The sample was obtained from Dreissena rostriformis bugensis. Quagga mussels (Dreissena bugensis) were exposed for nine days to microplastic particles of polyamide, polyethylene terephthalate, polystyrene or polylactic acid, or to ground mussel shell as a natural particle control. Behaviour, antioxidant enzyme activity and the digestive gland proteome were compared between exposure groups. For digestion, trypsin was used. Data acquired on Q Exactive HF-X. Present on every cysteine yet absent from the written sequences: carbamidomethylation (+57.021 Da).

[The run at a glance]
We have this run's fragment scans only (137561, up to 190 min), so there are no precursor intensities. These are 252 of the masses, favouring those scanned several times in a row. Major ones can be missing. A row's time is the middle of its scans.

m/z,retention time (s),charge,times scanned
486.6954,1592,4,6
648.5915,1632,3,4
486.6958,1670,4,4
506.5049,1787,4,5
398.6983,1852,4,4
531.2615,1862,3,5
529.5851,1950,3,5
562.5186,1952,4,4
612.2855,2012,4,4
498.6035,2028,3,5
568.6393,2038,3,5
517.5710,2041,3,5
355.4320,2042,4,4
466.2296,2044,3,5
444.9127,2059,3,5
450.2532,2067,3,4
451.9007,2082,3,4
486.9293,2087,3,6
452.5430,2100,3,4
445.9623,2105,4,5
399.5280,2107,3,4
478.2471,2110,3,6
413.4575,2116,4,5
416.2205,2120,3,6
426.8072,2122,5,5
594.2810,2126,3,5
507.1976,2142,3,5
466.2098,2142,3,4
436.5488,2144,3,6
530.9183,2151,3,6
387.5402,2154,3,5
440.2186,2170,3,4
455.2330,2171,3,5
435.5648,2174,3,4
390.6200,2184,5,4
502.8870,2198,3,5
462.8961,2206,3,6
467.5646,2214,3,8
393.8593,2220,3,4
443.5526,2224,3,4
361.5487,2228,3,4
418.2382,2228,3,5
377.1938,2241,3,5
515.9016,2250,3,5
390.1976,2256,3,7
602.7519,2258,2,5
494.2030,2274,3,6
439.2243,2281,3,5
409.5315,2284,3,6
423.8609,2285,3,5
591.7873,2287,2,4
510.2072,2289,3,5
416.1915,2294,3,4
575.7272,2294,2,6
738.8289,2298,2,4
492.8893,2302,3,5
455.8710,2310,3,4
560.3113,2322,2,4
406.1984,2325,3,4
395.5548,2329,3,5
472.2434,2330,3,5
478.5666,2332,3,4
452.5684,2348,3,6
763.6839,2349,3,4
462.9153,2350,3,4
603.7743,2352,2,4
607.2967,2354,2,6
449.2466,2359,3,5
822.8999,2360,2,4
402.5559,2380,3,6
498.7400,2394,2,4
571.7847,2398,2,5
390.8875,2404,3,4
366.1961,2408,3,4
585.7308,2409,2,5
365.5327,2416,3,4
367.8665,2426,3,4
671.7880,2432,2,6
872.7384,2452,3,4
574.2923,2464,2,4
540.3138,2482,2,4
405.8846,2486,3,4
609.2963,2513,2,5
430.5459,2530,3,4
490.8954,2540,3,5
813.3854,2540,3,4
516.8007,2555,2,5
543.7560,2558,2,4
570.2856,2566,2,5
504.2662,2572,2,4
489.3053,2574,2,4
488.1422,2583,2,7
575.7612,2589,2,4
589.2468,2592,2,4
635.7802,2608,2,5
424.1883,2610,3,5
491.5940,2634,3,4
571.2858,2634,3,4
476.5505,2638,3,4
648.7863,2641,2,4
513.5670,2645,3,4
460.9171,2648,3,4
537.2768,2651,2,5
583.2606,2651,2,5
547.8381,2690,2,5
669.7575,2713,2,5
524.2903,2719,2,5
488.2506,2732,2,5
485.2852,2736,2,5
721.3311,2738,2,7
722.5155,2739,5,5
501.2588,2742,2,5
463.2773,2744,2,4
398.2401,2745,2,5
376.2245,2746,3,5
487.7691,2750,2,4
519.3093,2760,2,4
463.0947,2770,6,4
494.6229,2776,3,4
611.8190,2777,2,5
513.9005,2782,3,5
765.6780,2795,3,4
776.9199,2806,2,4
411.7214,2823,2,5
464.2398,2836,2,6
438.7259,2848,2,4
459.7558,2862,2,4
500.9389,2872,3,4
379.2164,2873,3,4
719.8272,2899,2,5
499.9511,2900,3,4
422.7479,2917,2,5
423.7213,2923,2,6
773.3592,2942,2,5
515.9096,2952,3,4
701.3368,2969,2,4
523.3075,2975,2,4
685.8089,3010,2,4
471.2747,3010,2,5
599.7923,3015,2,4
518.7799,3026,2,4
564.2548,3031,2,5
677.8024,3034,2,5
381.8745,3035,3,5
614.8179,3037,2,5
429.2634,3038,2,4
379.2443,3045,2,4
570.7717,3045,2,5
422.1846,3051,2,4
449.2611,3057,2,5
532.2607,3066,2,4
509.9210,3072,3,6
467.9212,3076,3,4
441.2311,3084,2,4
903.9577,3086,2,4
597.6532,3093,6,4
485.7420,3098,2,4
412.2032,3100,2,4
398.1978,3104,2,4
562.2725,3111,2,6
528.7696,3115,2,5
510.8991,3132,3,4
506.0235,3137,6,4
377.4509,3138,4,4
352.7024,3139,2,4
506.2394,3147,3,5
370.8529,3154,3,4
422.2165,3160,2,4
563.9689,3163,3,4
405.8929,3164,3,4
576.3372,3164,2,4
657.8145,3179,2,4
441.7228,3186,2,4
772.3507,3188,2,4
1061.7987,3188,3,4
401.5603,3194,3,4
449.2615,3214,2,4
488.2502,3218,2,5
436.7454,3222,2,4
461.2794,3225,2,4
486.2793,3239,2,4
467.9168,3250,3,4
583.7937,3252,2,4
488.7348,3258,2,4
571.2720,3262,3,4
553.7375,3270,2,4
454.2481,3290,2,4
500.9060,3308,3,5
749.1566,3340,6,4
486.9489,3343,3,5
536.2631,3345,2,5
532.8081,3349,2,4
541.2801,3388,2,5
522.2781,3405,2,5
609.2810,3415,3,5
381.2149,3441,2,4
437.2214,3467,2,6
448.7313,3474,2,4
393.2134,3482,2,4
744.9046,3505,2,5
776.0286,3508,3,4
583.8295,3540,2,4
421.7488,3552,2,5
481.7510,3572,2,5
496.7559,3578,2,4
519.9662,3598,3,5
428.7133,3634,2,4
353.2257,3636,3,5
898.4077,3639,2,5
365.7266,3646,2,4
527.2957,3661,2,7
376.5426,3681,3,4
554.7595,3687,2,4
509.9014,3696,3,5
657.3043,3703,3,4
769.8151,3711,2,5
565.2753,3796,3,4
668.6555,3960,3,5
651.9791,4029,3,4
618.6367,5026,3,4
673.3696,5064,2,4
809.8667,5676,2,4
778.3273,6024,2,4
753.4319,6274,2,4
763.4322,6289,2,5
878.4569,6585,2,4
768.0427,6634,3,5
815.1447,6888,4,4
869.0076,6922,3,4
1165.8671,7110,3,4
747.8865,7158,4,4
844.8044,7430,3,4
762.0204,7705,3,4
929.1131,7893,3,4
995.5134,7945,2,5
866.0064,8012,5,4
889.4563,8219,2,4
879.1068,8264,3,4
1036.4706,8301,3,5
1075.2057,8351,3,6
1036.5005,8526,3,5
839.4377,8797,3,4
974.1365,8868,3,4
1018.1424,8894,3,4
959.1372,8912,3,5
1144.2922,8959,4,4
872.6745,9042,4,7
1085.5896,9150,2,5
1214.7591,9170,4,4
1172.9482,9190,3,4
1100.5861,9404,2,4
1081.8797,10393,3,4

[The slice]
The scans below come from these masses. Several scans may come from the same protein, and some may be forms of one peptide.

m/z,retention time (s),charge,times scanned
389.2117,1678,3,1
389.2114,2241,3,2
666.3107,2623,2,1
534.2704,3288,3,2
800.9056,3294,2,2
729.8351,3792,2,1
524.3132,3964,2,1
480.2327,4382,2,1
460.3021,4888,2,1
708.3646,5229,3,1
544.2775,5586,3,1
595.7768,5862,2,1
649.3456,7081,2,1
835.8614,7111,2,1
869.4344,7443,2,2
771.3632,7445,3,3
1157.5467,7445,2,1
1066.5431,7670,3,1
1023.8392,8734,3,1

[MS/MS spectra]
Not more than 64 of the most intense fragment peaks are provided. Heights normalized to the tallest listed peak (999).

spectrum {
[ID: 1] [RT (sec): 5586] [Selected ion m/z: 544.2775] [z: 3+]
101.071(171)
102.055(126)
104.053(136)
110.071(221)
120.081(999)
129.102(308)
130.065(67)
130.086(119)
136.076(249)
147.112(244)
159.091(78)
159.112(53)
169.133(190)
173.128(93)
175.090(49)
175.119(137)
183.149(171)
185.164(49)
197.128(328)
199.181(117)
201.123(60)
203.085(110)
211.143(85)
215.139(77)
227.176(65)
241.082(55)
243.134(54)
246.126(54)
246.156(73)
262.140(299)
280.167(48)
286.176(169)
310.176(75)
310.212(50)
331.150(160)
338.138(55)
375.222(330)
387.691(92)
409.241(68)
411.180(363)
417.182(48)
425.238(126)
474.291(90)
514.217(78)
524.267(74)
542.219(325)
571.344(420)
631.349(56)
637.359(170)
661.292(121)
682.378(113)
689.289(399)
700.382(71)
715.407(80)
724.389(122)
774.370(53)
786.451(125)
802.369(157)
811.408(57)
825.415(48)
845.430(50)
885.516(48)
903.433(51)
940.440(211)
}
Matched peaks: 101.071 Imm-Q, 102.055 Imm-E, 104.053 Imm-M, 110.071 Imm-H, 120.081 Imm-F, 129.102 y1-H2O, 130.086 y1-NH3, 147.112 y1, 169.133 internal-PV-CO, 197.128 internal-PV, 246.126 a2, 262.140 y2, 286.176 y5 2+, 310.212 internal-PVI, 375.222 y3, 411.180 b3, 425.238 internal-PVID, 474.291 y4, 542.219 b4, 571.344 y5, 661.292 a5, 682.378 y6-H2O, 689.289 b5, 700.382 y6, 802.369 b6
Ranking:
#1 CLHMFLQEPVIDK via the M+1 peak (99%)
From: Sorting nexin-3 (DPMN_043234, A0A9D4D1Z1, Dreissena polymorpha)

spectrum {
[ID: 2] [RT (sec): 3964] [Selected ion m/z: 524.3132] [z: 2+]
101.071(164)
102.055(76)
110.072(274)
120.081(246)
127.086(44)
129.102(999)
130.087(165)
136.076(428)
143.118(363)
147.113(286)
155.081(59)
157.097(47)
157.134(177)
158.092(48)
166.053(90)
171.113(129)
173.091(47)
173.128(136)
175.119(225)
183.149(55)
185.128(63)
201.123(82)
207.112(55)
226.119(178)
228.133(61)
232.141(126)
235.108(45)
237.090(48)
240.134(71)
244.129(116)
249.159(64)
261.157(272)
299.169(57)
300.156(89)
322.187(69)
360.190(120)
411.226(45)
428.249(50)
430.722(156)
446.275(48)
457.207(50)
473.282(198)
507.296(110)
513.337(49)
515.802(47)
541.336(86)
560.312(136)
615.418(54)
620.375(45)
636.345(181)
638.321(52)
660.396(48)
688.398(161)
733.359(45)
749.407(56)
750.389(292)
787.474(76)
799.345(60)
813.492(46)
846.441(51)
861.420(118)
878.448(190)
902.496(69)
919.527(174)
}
Matched peaks: no ion series assigned
Ranking: unknown

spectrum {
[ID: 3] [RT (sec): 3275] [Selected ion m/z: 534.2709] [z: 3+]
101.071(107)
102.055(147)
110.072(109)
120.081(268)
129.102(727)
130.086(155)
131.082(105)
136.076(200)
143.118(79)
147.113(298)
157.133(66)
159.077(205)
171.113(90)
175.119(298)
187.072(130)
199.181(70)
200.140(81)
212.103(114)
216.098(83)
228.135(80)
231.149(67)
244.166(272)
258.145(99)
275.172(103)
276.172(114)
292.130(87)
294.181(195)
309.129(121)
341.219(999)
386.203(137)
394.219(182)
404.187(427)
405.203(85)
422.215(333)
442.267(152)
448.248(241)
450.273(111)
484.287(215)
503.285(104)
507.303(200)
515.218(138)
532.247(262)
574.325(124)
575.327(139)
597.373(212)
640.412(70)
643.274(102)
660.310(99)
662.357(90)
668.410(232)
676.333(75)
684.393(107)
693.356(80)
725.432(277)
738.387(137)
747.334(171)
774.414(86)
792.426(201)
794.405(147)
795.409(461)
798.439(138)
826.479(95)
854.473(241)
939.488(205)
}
Matched peaks: 101.071 Imm-Q, 102.055 Imm-E, 175.119 y1, 404.187 y4, 484.287 b4, 515.218 y5-NH3, 532.247 y5, 597.373 b5, 640.412 a6, 643.274 y6-NH3, 660.310 y6, 668.410 b6, 725.432 b7, 747.334 y7, 826.479 a8, 854.473 b8
Ranking:
#1 IRVDLAGESQQGGDR (99%)
From: Uncharacterized protein (DPMN_124129, A0A9D4JVY9, Dreissena polymorpha)

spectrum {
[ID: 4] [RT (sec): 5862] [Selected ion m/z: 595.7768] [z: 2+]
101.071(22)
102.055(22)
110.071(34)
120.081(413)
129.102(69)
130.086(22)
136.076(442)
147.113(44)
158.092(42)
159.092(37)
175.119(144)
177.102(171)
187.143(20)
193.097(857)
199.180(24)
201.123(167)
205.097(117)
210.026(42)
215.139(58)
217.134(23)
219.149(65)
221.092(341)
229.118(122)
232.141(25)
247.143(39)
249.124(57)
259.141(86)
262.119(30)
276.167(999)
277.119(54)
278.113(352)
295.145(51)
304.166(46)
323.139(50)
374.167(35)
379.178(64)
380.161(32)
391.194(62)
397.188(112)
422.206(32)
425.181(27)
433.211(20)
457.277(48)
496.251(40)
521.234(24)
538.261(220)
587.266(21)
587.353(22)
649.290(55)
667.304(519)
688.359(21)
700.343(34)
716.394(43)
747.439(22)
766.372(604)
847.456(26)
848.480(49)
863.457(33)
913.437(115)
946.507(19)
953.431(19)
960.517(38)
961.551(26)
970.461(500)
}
Matched peaks: 102.055 Imm-E, 120.081 Imm-F, 136.076 Imm-Y, 158.092 y1-NH3, 175.119 y1, 177.102 internal-GF-CO, 193.097 a2, 201.123 internal-VE-CO, 205.097 internal-GF, 219.149 internal-FV-CO, 221.092 b2, 229.118 internal-VE, 247.143 internal-FV, 249.124 internal-EF-CO, 259.141 y2-NH3, 276.167 y2, 277.119 internal-EF, 278.113 b3, 304.166 internal-GFV, 374.167 y3-NH3, 391.194 y3, 397.188 a4, 425.181 b4, 433.211 internal-GFVE, 521.234 y4-NH3, 538.261 y4, 587.266 precursor-NH3 2+, 649.290 y5-H2O, 667.304 y5, 766.372 y6, 913.437 y7, 953.431 y8-NH3, 970.461 y8
Ranking:
#1 GYGFVEFN(+0.98)TR (99%)
From: Uncharacterized protein (DPMN_124129, A0A9D4JVY9, Dreissena polymorpha)

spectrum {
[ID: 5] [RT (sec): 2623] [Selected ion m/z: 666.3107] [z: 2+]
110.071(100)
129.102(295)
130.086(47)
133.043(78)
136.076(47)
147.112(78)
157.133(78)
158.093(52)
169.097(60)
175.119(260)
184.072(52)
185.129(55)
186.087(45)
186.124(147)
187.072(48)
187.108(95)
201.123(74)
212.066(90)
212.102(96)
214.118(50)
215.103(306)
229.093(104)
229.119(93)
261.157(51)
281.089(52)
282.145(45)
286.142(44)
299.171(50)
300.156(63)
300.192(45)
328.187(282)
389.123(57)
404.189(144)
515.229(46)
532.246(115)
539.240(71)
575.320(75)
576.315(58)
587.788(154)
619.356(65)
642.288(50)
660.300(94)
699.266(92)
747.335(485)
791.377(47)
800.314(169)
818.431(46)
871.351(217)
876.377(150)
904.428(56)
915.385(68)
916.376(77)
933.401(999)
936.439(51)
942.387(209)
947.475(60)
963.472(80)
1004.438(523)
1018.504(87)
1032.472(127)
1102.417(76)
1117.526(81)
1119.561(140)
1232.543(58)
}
Against scan 3, the neutral mass is about 269.18 Da lighter. Shared peaks include scan 3's y1, y4, y5, y6 and y7. Moved by the same mass: scan 3's b4 to 215.103 (b2 here), b5 to 328.187 (b3 here).
Matched peaks: 157.133 internal-LA-CO, 158.093 y1-NH3, 175.119 y1, 185.129 internal-LA, 186.087 internal-QG, 187.072 internal-GE, 187.108 a2, 201.123 internal-DL-CO, 215.103 b2, 229.119 internal-DL, 300.156 internal-DLA, 300.192 a3, 328.187 b3, 404.189 y4, 532.246 y5, 642.288 y6-H2O, 660.300 y6, 747.335 y7, 876.377 y8, 915.385 y9-H2O, 916.376 y9-NH3, 933.401 y9, 1004.438 y10, 1117.526 y11, 1232.543 y12
Ranking:
#1 VDLAGESQQGGDR (99%)
From: Uncharacterized protein (DPMN_124129, A0A9D4JVY9, Dreissena polymorpha)
Likely co-fragmented peptide: NNCAATCGFCR (2+), giving 229.093 b2, 389.123 b3, 539.240 y4, 699.266 y5, 800.314 y6, 871.351 y7, 942.387 y8, 1102.417 y9

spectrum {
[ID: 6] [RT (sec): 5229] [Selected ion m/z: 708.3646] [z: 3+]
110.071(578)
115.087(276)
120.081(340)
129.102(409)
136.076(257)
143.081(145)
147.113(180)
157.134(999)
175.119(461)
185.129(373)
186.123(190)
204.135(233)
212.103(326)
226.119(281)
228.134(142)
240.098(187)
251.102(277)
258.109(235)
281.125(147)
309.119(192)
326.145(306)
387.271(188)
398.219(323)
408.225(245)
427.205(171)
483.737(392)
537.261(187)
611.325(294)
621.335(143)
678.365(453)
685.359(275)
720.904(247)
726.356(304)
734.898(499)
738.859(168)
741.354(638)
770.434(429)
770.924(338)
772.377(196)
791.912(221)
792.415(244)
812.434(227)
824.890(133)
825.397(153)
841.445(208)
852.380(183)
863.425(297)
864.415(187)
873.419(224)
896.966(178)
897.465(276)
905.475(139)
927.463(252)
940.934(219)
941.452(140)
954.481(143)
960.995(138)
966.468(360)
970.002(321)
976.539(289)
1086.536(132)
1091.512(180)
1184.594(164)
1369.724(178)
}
Matched peaks: no ion series assigned
Ranking: unknown

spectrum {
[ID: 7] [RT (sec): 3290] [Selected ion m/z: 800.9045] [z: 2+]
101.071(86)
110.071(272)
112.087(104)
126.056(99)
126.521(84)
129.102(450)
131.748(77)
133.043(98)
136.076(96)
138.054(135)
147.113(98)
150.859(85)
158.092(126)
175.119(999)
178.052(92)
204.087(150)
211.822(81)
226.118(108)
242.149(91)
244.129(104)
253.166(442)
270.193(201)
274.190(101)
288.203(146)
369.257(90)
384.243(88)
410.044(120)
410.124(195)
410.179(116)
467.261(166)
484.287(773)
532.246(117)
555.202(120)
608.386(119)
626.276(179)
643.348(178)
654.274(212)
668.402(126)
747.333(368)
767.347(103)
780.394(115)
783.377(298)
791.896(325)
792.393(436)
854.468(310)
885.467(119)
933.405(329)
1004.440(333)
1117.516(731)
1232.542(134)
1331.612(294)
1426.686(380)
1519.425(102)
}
Same neutral mass as scan 3, in a different charge state and at about the same time. Recurring here: that scan's b4, b6, b8, y1, y5 and y7.
Matched peaks: 101.071 Imm-Q, 112.087 Imm-R-NH3, 158.092 y1-NH3, 175.119 y1, 242.149 internal-LAG, 253.166 b2-NH3, 270.193 b2, 369.257 b3, 467.261 b4-NH3, 484.287 b4, 532.246 y5, 668.402 b6, 747.333 y7, 791.896 precursor-H2O 2+, 792.393 precursor-NH3 2+, 854.468 b8, 933.405 y9, 1004.440 y10, 1117.516 y11, 1232.542 y12, 1331.612 y13, 1426.686 b14
Ranking:
#1 IRVDLAGESQQGGDR (99%)
From: Uncharacterized protein (DPMN_124129, A0A9D4JVY9, Dreissena polymorpha)

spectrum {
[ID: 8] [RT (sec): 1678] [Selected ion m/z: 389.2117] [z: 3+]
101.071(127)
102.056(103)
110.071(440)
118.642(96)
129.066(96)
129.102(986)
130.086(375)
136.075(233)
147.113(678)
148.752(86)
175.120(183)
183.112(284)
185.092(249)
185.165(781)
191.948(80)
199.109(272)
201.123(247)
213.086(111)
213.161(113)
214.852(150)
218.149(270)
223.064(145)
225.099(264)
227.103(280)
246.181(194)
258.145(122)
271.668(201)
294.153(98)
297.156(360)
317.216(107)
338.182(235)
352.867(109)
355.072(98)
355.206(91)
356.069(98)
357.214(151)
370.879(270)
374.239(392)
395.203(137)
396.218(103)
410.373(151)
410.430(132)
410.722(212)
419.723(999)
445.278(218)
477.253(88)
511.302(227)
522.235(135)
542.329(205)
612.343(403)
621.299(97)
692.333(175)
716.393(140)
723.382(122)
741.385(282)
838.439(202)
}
Matched peaks: 102.056 Imm-E, 110.071 Imm-H, 129.102 y1-H2O, 130.086 y1-NH3, 147.113 y1, 185.092 internal-DP-CO, 185.165 a2, 199.109 internal-PE-CO, 201.123 y2-NH3, 213.086 internal-DP, 213.161 b2, 218.149 y2, 227.103 internal-PE, 294.153 internal-HGV, 317.216 y3, 357.214 y4-NH3, 374.239 y4, 395.203 internal-THGV, 410.722 y8-H2O 2+, 419.723 y8 2+, 511.302 y5, 612.343 y6, 621.299 internal-PETHGV, 723.382 y7-H2O, 741.385 y7, 838.439 y8
Ranking:
#1 VLDPETHGVAK (99%)
From: Sorting nexin-3 (DPMN_043234, A0A9D4D1Z1, Dreissena polymorpha)

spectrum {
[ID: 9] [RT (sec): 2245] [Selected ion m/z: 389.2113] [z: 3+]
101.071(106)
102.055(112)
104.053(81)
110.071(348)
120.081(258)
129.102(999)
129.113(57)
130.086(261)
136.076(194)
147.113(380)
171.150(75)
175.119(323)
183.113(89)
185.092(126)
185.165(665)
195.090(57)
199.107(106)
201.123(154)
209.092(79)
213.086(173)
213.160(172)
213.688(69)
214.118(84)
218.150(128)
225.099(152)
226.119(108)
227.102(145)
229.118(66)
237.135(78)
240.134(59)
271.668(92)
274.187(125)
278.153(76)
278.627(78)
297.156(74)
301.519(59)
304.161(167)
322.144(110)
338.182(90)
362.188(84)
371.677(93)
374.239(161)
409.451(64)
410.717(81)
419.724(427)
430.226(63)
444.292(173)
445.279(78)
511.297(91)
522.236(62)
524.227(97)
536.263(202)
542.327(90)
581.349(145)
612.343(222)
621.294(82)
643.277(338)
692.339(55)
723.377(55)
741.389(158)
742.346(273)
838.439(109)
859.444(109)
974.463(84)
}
The same precursor as scan 8, but 9 min later. Shared peaks include scan 8's y1, y2, y4, y5, y6, y7, y8 and y8 2+.
Matched peaks: 102.055 Imm-E, 110.071 Imm-H, 129.102 y1-H2O, 130.086 y1-NH3, 147.113 y1, 185.165 a2, 201.123 y2-NH3, 213.160 b2, 218.150 y2, 362.188 y7-H2O 2+, 374.239 y4, 410.717 y8-H2O 2+, 419.724 y8 2+, 511.297 y5, 612.343 y6, 621.294 internal-PETHGV, 723.377 y7-H2O, 741.389 y7, 838.439 y8
Ranking:
#1 VLDPETHGVAK (99%)
From: Sorting nexin-3 (DPMN_043234, A0A9D4D1Z1, Dreissena polymorpha)

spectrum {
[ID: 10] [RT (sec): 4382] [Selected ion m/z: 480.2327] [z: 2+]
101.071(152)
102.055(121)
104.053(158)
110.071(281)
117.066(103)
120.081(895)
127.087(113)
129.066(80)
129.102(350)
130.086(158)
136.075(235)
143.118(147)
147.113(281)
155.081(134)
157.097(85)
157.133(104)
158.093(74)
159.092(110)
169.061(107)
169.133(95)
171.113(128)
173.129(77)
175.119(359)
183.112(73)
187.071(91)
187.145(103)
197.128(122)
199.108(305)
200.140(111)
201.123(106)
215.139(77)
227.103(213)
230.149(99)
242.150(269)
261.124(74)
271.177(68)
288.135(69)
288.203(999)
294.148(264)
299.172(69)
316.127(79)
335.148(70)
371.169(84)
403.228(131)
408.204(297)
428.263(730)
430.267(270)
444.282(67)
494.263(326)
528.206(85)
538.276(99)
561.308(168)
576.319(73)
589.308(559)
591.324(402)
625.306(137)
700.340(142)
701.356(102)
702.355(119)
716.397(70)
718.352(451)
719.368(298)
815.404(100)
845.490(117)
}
Matched peaks: 102.055 Imm-E, 117.066 a2, 158.093 y1-NH3, 159.092 Imm-W, 175.119 y1, 271.177 y2-NH3, 288.203 y2, 403.228 y3, 408.204 y6 2+, 528.206 internal-PEWD, 589.308 y4, 700.340 y5-H2O, 718.352 y5, 815.404 y6
Ranking:
#1 SGPEWDLR (99%)
From: AB hydrolase-1 domain-containing protein (DPMN_146833, A0A9D4J029, Dreissena polymorpha)

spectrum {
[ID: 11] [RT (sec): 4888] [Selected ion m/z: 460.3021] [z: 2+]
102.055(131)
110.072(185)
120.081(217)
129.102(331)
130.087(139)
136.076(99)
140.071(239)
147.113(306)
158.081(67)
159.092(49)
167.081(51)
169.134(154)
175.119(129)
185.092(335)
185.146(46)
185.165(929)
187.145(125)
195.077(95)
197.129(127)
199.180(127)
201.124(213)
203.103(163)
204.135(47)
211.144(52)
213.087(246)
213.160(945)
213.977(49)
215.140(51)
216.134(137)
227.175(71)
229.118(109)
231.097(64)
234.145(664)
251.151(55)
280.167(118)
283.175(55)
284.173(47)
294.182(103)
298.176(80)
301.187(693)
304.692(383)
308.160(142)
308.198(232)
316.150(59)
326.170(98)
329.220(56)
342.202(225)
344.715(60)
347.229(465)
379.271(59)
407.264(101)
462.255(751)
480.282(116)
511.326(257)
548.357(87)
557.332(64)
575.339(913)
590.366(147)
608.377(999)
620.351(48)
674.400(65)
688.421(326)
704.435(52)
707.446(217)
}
Matched peaks: 129.102 y1-H2O, 130.087 y1-NH3, 147.113 y1, 185.165 a2, 204.135 y2, 213.160 b2, 283.175 y3-H2O, 294.182 internal-VPP, 301.187 y3, 304.692 y6 2+, 308.198 internal-PPL, 407.264 internal-VPPL, 511.326 y5, 608.377 y6, 707.446 y7
Ranking:
#1 IVVPPLPGK (99%)
From: Sorting nexin-3 (DPMN_043234, A0A9D4D1Z1, Dreissena polymorpha)

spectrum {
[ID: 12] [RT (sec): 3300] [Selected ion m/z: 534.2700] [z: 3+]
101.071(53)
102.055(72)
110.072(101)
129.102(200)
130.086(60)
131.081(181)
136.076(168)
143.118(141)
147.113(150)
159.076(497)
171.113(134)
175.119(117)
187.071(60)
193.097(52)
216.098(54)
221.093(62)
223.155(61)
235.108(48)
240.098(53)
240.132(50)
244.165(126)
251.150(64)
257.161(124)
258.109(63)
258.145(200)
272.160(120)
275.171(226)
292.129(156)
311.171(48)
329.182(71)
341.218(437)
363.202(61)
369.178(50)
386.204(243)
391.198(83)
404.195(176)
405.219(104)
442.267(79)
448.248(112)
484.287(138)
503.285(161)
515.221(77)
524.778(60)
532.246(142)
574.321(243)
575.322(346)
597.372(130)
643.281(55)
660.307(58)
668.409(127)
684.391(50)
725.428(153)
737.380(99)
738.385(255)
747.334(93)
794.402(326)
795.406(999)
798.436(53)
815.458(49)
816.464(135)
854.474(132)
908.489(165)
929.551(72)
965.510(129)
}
Same precursor as scan 3 and at about the same time. Shared peaks include that scan's b5, b6, b7, b8, y1, y5, y6 and y7.
Matched peaks: 101.071 Imm-Q, 102.055 Imm-E, 175.119 y1, 484.287 b4, 515.221 y5-NH3, 532.246 y5, 597.372 b5, 643.281 y6-NH3, 660.307 y6, 668.409 b6, 725.428 b7, 747.334 y7, 854.474 b8
Ranking:
#1 IRVDLAGESQQGGDR (99%)
From: Uncharacterized protein (DPMN_124129, A0A9D4JVY9, Dreissena polymorpha)

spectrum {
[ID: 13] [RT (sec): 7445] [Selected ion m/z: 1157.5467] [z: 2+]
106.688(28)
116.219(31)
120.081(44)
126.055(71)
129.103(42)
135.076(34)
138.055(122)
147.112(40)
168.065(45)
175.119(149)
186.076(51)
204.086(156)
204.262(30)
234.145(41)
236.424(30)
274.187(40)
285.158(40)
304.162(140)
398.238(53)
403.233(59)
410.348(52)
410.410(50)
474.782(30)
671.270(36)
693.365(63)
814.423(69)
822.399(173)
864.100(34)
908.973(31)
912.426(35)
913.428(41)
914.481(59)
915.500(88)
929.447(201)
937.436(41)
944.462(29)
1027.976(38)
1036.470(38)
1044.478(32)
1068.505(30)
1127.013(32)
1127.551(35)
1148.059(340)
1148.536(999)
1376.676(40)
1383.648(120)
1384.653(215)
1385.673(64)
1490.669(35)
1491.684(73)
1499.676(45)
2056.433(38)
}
Matched peaks: 120.081 Imm-F, 175.119 y1, 304.162 y2, 693.365 y5, 814.423 b7, 822.399 y6, 912.426 b8-NH3, 913.428 b8-NH3 iso1, 929.447 b8, 937.436 y7, 1383.648 y11, 1384.653 y11 iso1, 1490.669 b13, 1491.684 b13 iso1
Ranking:
#1 QLPFRGDDGIFEDEFIEER via the M+2 peak (90%)
From: Sorting nexin-3 (DPMN_043234, A0A9D4D1Z1, Dreissena polymorpha)

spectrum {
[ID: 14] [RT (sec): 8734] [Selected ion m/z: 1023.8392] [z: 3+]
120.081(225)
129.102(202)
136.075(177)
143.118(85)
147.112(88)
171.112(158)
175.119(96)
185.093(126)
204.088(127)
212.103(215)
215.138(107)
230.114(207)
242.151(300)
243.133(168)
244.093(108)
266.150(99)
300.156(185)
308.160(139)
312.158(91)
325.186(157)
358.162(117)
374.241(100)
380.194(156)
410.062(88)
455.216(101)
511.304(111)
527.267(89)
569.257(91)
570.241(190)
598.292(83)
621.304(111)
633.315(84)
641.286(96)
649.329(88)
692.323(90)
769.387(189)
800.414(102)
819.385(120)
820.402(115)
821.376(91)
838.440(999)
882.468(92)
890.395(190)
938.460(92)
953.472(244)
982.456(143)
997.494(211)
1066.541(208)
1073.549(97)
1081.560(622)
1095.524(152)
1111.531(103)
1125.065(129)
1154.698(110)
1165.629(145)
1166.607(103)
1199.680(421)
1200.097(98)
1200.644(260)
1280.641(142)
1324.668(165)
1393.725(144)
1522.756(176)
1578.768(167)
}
Relative to scan 8, this peptide measures about 1903.88 Da heavier. Recurring here: that scan's y1, y4, y5 and y8.
Matched peaks: 120.081 Imm-F, 129.102 y1-H2O, 136.075 Imm-Y, 143.118 internal-VA-CO, 147.112 y1, 171.112 internal-VA, 185.093 internal-SP, 212.103 b2-H2O, 215.138 internal-TL, 230.114 b2, 243.133 internal-LE, 266.150 internal-PPA, 325.186 b3-H2O, 358.162 internal-LED, 374.241 y4, 380.194 internal-PPAN, 455.216 b4-NH3, 511.304 y5, 569.257 b5-H2O, 570.241 b5-NH3, 641.286 b6-NH3, 821.376 b7, 838.440 y8, 890.395 b8-H2O, 953.472 y9, 1066.541 y10, 1081.560 y20 2+, 1125.065 y21 2+, 1165.629 y11, 1280.641 y12, 1393.725 y13, 1522.756 y14
Ranking:
#1 QTLEDAYSPPANFLEIDVLDPETHGVAK (90%)
From: Sorting nexin-3 (DPMN_043234, A0A9D4D1Z1, Dreissena polymorpha)

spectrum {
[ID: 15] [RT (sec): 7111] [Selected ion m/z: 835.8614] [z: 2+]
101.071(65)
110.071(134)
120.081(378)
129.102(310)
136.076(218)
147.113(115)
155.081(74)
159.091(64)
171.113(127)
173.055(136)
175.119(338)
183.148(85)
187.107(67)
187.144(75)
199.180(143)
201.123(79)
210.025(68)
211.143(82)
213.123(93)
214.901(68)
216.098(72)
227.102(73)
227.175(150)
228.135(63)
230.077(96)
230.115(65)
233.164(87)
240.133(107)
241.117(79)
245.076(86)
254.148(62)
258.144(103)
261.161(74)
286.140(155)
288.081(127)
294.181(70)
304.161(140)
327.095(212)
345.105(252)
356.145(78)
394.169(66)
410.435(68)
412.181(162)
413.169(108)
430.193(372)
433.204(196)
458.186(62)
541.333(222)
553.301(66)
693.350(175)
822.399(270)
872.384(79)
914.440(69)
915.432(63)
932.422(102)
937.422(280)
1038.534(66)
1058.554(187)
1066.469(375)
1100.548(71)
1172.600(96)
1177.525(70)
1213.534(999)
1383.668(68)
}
Matched peaks: 120.081 Imm-F, 171.113 internal-GI, 173.055 b2, 175.119 y1, 233.164 internal-IF-CO, 245.076 internal-ED, 261.161 internal-IF, 286.140 internal-DGI, 288.081 b3, 304.161 y2, 327.095 b4-H2O, 345.105 b4, 430.193 a5, 433.204 y3, 458.186 b5, 693.350 y5, 822.399 y6, 937.422 y7, 1066.469 y8, 1213.534 y9
Ranking:
#1 GDDGIFEDEFIEER (99%)
From: Sorting nexin-3 (DPMN_043234, A0A9D4D1Z1, Dreissena polymorpha)

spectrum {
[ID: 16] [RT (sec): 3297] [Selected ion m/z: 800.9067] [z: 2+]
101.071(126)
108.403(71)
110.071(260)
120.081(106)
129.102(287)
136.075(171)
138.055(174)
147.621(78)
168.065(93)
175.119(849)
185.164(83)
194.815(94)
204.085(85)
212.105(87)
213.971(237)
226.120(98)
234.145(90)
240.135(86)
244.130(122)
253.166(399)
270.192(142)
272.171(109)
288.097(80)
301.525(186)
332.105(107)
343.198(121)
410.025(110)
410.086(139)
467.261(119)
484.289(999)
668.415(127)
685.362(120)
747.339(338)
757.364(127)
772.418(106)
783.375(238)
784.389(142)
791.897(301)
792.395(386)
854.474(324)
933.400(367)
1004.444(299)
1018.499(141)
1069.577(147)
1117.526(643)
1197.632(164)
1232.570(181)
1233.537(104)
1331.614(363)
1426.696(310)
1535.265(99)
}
The same precursor as scan 7 and at about the same time. The peaks in common include that scan's b8, b14, y1, y7, y9, y10, y11 and y13.
Matched peaks: 101.071 Imm-Q, 175.119 y1, 253.166 b2-NH3, 270.192 b2, 467.261 b4-NH3, 484.289 b4, 668.415 b6, 747.339 y7, 791.897 precursor-H2O 2+, 792.395 precursor-NH3 2+, 854.474 b8, 933.400 y9, 1004.444 y10, 1069.577 b10, 1117.526 y11, 1197.632 b11, 1232.570 y12, 1331.614 y13, 1426.696 b14
Ranking:
#1 IRVDLAGESQQGGDR (99%)
From: Uncharacterized protein (DPMN_124129, A0A9D4JVY9, Dreissena polymorpha)

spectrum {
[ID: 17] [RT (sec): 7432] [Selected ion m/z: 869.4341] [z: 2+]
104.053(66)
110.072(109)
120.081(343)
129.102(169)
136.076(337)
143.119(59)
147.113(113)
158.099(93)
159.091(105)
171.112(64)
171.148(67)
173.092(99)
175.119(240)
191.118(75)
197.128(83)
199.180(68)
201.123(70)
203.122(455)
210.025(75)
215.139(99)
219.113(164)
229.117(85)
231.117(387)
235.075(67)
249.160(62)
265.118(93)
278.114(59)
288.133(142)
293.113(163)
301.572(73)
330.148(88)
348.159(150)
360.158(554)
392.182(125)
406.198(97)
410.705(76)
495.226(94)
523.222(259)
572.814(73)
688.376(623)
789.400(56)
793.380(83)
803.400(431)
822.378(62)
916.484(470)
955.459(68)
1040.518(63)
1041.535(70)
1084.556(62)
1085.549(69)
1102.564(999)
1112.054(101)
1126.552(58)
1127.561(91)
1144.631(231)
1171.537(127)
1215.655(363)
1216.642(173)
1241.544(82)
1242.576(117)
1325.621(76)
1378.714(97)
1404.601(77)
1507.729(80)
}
Matched peaks: no ion series assigned
Ranking: not identified

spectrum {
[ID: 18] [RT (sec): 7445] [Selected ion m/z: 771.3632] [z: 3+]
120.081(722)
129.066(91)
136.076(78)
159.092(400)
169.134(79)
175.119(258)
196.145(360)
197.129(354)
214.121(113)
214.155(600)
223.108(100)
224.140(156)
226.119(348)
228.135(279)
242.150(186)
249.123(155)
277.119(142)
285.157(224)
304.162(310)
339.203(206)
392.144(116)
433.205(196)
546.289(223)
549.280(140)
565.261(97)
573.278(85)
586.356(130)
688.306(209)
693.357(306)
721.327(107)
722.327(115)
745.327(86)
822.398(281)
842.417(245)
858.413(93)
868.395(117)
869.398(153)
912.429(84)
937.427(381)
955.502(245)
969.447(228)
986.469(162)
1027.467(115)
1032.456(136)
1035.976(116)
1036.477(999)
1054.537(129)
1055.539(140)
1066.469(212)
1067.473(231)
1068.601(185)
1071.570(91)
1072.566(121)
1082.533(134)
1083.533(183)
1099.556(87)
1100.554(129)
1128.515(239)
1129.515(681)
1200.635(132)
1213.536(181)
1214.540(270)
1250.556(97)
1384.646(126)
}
Against scan 15, the neutral mass is about 641.36 Da heavier. Shared peaks include that scan's y1, y2, y3, y5, y6, y7, y8 and y9. Shifted by that mass: scan 15's b4 to 986.469 (b9 here), b5 to 1099.556 (b10 here).
Matched peaks: 120.081 Imm-F, 175.119 y1, 214.155 a2, 224.140 b2-H2O, 242.150 b2, 304.162 y2, 339.203 b3, 392.144 internal-FED, 433.205 y3, 546.289 y4, 573.278 internal-PFRGD, 688.306 internal-PFRGDD, 693.357 y5, 822.398 y6, 912.429 b8-NH3, 937.427 y7, 969.447 b9-NH3, 986.469 b9, 1027.467 y17-NH3 2+, 1035.976 y17 2+, 1066.469 y8, 1067.473 y8 iso1, 1082.533 b10-NH3, 1099.556 b10, 1213.536 y9, 1214.540 y9 iso1
Ranking:
#1 QLPFRGDDGIFEDEFIEER (99%)
From: Sorting nexin-3 (DPMN_043234, A0A9D4D1Z1, Dreissena polymorpha)

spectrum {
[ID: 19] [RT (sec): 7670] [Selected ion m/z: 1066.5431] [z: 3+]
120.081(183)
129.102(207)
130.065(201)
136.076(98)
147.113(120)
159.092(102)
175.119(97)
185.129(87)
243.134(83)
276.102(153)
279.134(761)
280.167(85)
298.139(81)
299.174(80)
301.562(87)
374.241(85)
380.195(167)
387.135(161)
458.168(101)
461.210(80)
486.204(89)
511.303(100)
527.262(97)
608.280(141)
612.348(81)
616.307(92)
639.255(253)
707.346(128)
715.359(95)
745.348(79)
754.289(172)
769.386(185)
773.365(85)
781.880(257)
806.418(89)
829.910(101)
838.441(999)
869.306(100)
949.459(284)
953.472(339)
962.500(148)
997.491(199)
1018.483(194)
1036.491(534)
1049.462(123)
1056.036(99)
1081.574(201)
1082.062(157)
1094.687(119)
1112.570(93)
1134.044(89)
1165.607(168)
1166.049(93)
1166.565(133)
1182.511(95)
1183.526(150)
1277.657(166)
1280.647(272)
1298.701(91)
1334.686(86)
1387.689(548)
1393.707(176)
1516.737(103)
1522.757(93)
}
Compared with scan 14, this peptide measures about 128.11 Da heavier. Shared peaks include that scan's y5, y8, y9, y11, y12, y13, y14 and y20 2+.
Matched peaks: 120.081 Imm-F, 129.102 y1-H2O, 136.076 Imm-Y, 147.113 y1, 243.134 internal-LE, 374.241 y4, 380.195 internal-PPAN, 511.303 y5, 527.262 internal-PPANF, 612.348 y6, 715.359 b6, 769.386 b7-NH3, 773.365 b14-NH3 2+, 781.880 b14 2+, 829.910 b15-NH3 2+, 838.441 y8, 949.459 b8, 953.472 y9, 1018.483 b9-H2O, 1036.491 b9, 1081.574 y20 2+, 1165.607 y11, 1280.647 y12, 1393.707 y13, 1522.757 y14
Ranking:
#1 KQTLEDAYSPPANFLEIDVLDPETHGVAK (99%)
From: Sorting nexin-3 (DPMN_043234, A0A9D4D1Z1, Dreissena polymorpha)

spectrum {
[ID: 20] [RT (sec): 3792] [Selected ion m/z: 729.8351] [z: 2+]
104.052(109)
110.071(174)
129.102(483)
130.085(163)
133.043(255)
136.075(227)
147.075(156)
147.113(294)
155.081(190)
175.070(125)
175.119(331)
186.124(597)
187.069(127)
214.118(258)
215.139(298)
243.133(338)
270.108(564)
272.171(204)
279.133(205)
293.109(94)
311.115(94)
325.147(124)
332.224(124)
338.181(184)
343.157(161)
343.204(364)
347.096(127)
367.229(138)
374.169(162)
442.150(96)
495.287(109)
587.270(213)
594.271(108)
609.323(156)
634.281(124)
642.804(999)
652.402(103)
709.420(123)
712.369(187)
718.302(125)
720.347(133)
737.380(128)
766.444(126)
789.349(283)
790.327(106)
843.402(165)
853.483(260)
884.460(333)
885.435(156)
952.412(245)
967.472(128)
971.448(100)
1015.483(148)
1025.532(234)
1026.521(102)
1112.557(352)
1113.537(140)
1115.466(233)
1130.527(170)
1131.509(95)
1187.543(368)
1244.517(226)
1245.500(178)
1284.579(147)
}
Matched peaks: 133.043 Imm-C(cam), 175.119 y1, 187.069 b2, 272.171 y2, 343.204 y3, 347.096 b3, 652.402 y6, 709.420 y7, 766.444 y8, 853.483 y9, 1025.532 y11, 1112.557 y12
Ranking:
#1 DACSGDSGGPLVAPR (99%)
From: Peptidase S1 domain-containing protein (DPMN_035481, A0A9D4RKM4, Dreissena polymorpha)

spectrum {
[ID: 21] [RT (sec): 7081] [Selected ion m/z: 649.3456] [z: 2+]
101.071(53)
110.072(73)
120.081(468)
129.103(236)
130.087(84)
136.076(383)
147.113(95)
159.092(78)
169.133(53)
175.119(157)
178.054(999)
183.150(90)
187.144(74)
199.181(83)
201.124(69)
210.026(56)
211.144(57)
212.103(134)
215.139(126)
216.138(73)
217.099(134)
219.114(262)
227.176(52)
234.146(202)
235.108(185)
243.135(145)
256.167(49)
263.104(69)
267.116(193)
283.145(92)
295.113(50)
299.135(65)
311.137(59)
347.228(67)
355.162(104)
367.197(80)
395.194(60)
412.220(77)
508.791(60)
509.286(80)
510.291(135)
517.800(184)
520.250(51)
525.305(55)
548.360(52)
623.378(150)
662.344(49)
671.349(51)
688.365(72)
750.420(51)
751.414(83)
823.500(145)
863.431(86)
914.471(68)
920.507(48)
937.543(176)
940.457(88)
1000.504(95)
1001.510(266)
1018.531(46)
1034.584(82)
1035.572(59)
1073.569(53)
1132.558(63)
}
Matched peaks: 120.081 Imm-F, 129.103 y1-H2O, 130.087 y1-NH3, 136.076 Imm-Y, 147.113 y1, 216.138 y2-H2O, 234.146 y2, 235.108 a2, 263.104 b2, 299.135 internal-PNS, 347.228 y3, 412.220 internal-PNSL, 508.791 y9-H2O 2+, 509.286 y9-NH3 2+, 510.291 y4, 517.800 y9 2+, 525.305 internal-PNSLL, 623.378 y5, 688.365 internal-PNSLLY, 823.500 y7, 920.507 y8-NH3, 937.543 y8, 1034.584 y9, 1132.558 b10-H2O
Ranking:
#1 FDPNSLLYISK via the M+1 peak (99%)
From: AB hydrolase-1 domain-containing protein (DPMN_146833, A0A9D4J029, Dreissena polymorpha)

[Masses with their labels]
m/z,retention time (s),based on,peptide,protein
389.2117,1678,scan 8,VLDPETHGVAK,Sorting nexin-3 (A0A9D4D1Z1)
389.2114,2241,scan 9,VLDPETHGVAK,Sorting nexin-3 (A0A9D4D1Z1)
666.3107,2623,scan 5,VDLAGESQQGGDR,Uncharacterized protein (A0A9D4JVY9)
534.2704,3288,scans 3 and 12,IRVDLAGESQQGGDR,Uncharacterized protein (A0A9D4JVY9)
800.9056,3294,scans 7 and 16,IRVDLAGESQQGGDR,Uncharacterized protein (A0A9D4JVY9)
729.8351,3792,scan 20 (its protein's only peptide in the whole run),DACSGDSGGPLVAPR,Peptidase S1 domain-containing protein (A0A9D4RKM4) (rests on one peptide)
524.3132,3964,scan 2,not assigned,-
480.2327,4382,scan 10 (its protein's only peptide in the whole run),SGPEWDLR,AB hydrolase-1 domain-containing protein (A0A9D4J029) (rests on one peptide)
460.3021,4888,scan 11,IVVPPLPGK,Sorting nexin-3 (A0A9D4D1Z1)
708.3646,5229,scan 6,not assigned,-
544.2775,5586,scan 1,CLHMFLQEPVIDK via the M+1 peak,Sorting nexin-3 (A0A9D4D1Z1)
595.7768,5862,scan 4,GYGFVEFN(+0.98)TR,Uncharacterized protein (A0A9D4JVY9)
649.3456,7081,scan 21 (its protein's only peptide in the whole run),FDPNSLLYISK via the M+1 peak,AB hydrolase-1 domain-containing protein (A0A9D4J029) (rests on one peptide)
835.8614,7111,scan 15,GDDGIFEDEFIEER,Sorting nexin-3 (A0A9D4D1Z1)
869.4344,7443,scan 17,not assigned,-
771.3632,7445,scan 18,QLPFRGDDGIFEDEFIEER,Sorting nexin-3 (A0A9D4D1Z1)
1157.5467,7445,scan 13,QLPFRGDDGIFEDEFIEER via the M+2 peak,Sorting nexin-3 (A0A9D4D1Z1)
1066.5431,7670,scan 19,KQTLEDAYSPPANFLEIDVLDPETHGVAK,Sorting nexin-3 (A0A9D4D1Z1)
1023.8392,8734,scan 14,QTLEDAYSPPANFLEIDVLDPETHGVAK,Sorting nexin-3 (A0A9D4D1Z1)

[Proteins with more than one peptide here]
- Scans 1, 8, 9, 11, 13, 14, 15, 18 and 19: 7 peptides of Sorting nexin-3 (DPMN_043234, A0A9D4D1Z1, Dreissena polymorpha). These scans cover residues 13-41, 85-93, 98-116 and 138-150 of its 160 residues.
- Scans 3, 4, 5, 7, 12 and 16: 3 peptides of Uncharacterized protein (DPMN_124129, A0A9D4JVY9, Dreissena polymorpha). These scans cover residues 61-70 and 89-103 of its 1131 residues.
- Scans 10 and 21: 2 peptides of AB hydrolase-1 domain-containing protein (DPMN_146833, A0A9D4J029, Dreissena polymorpha). These scans cover residues 192-199 and 234-244 of its 313 residues.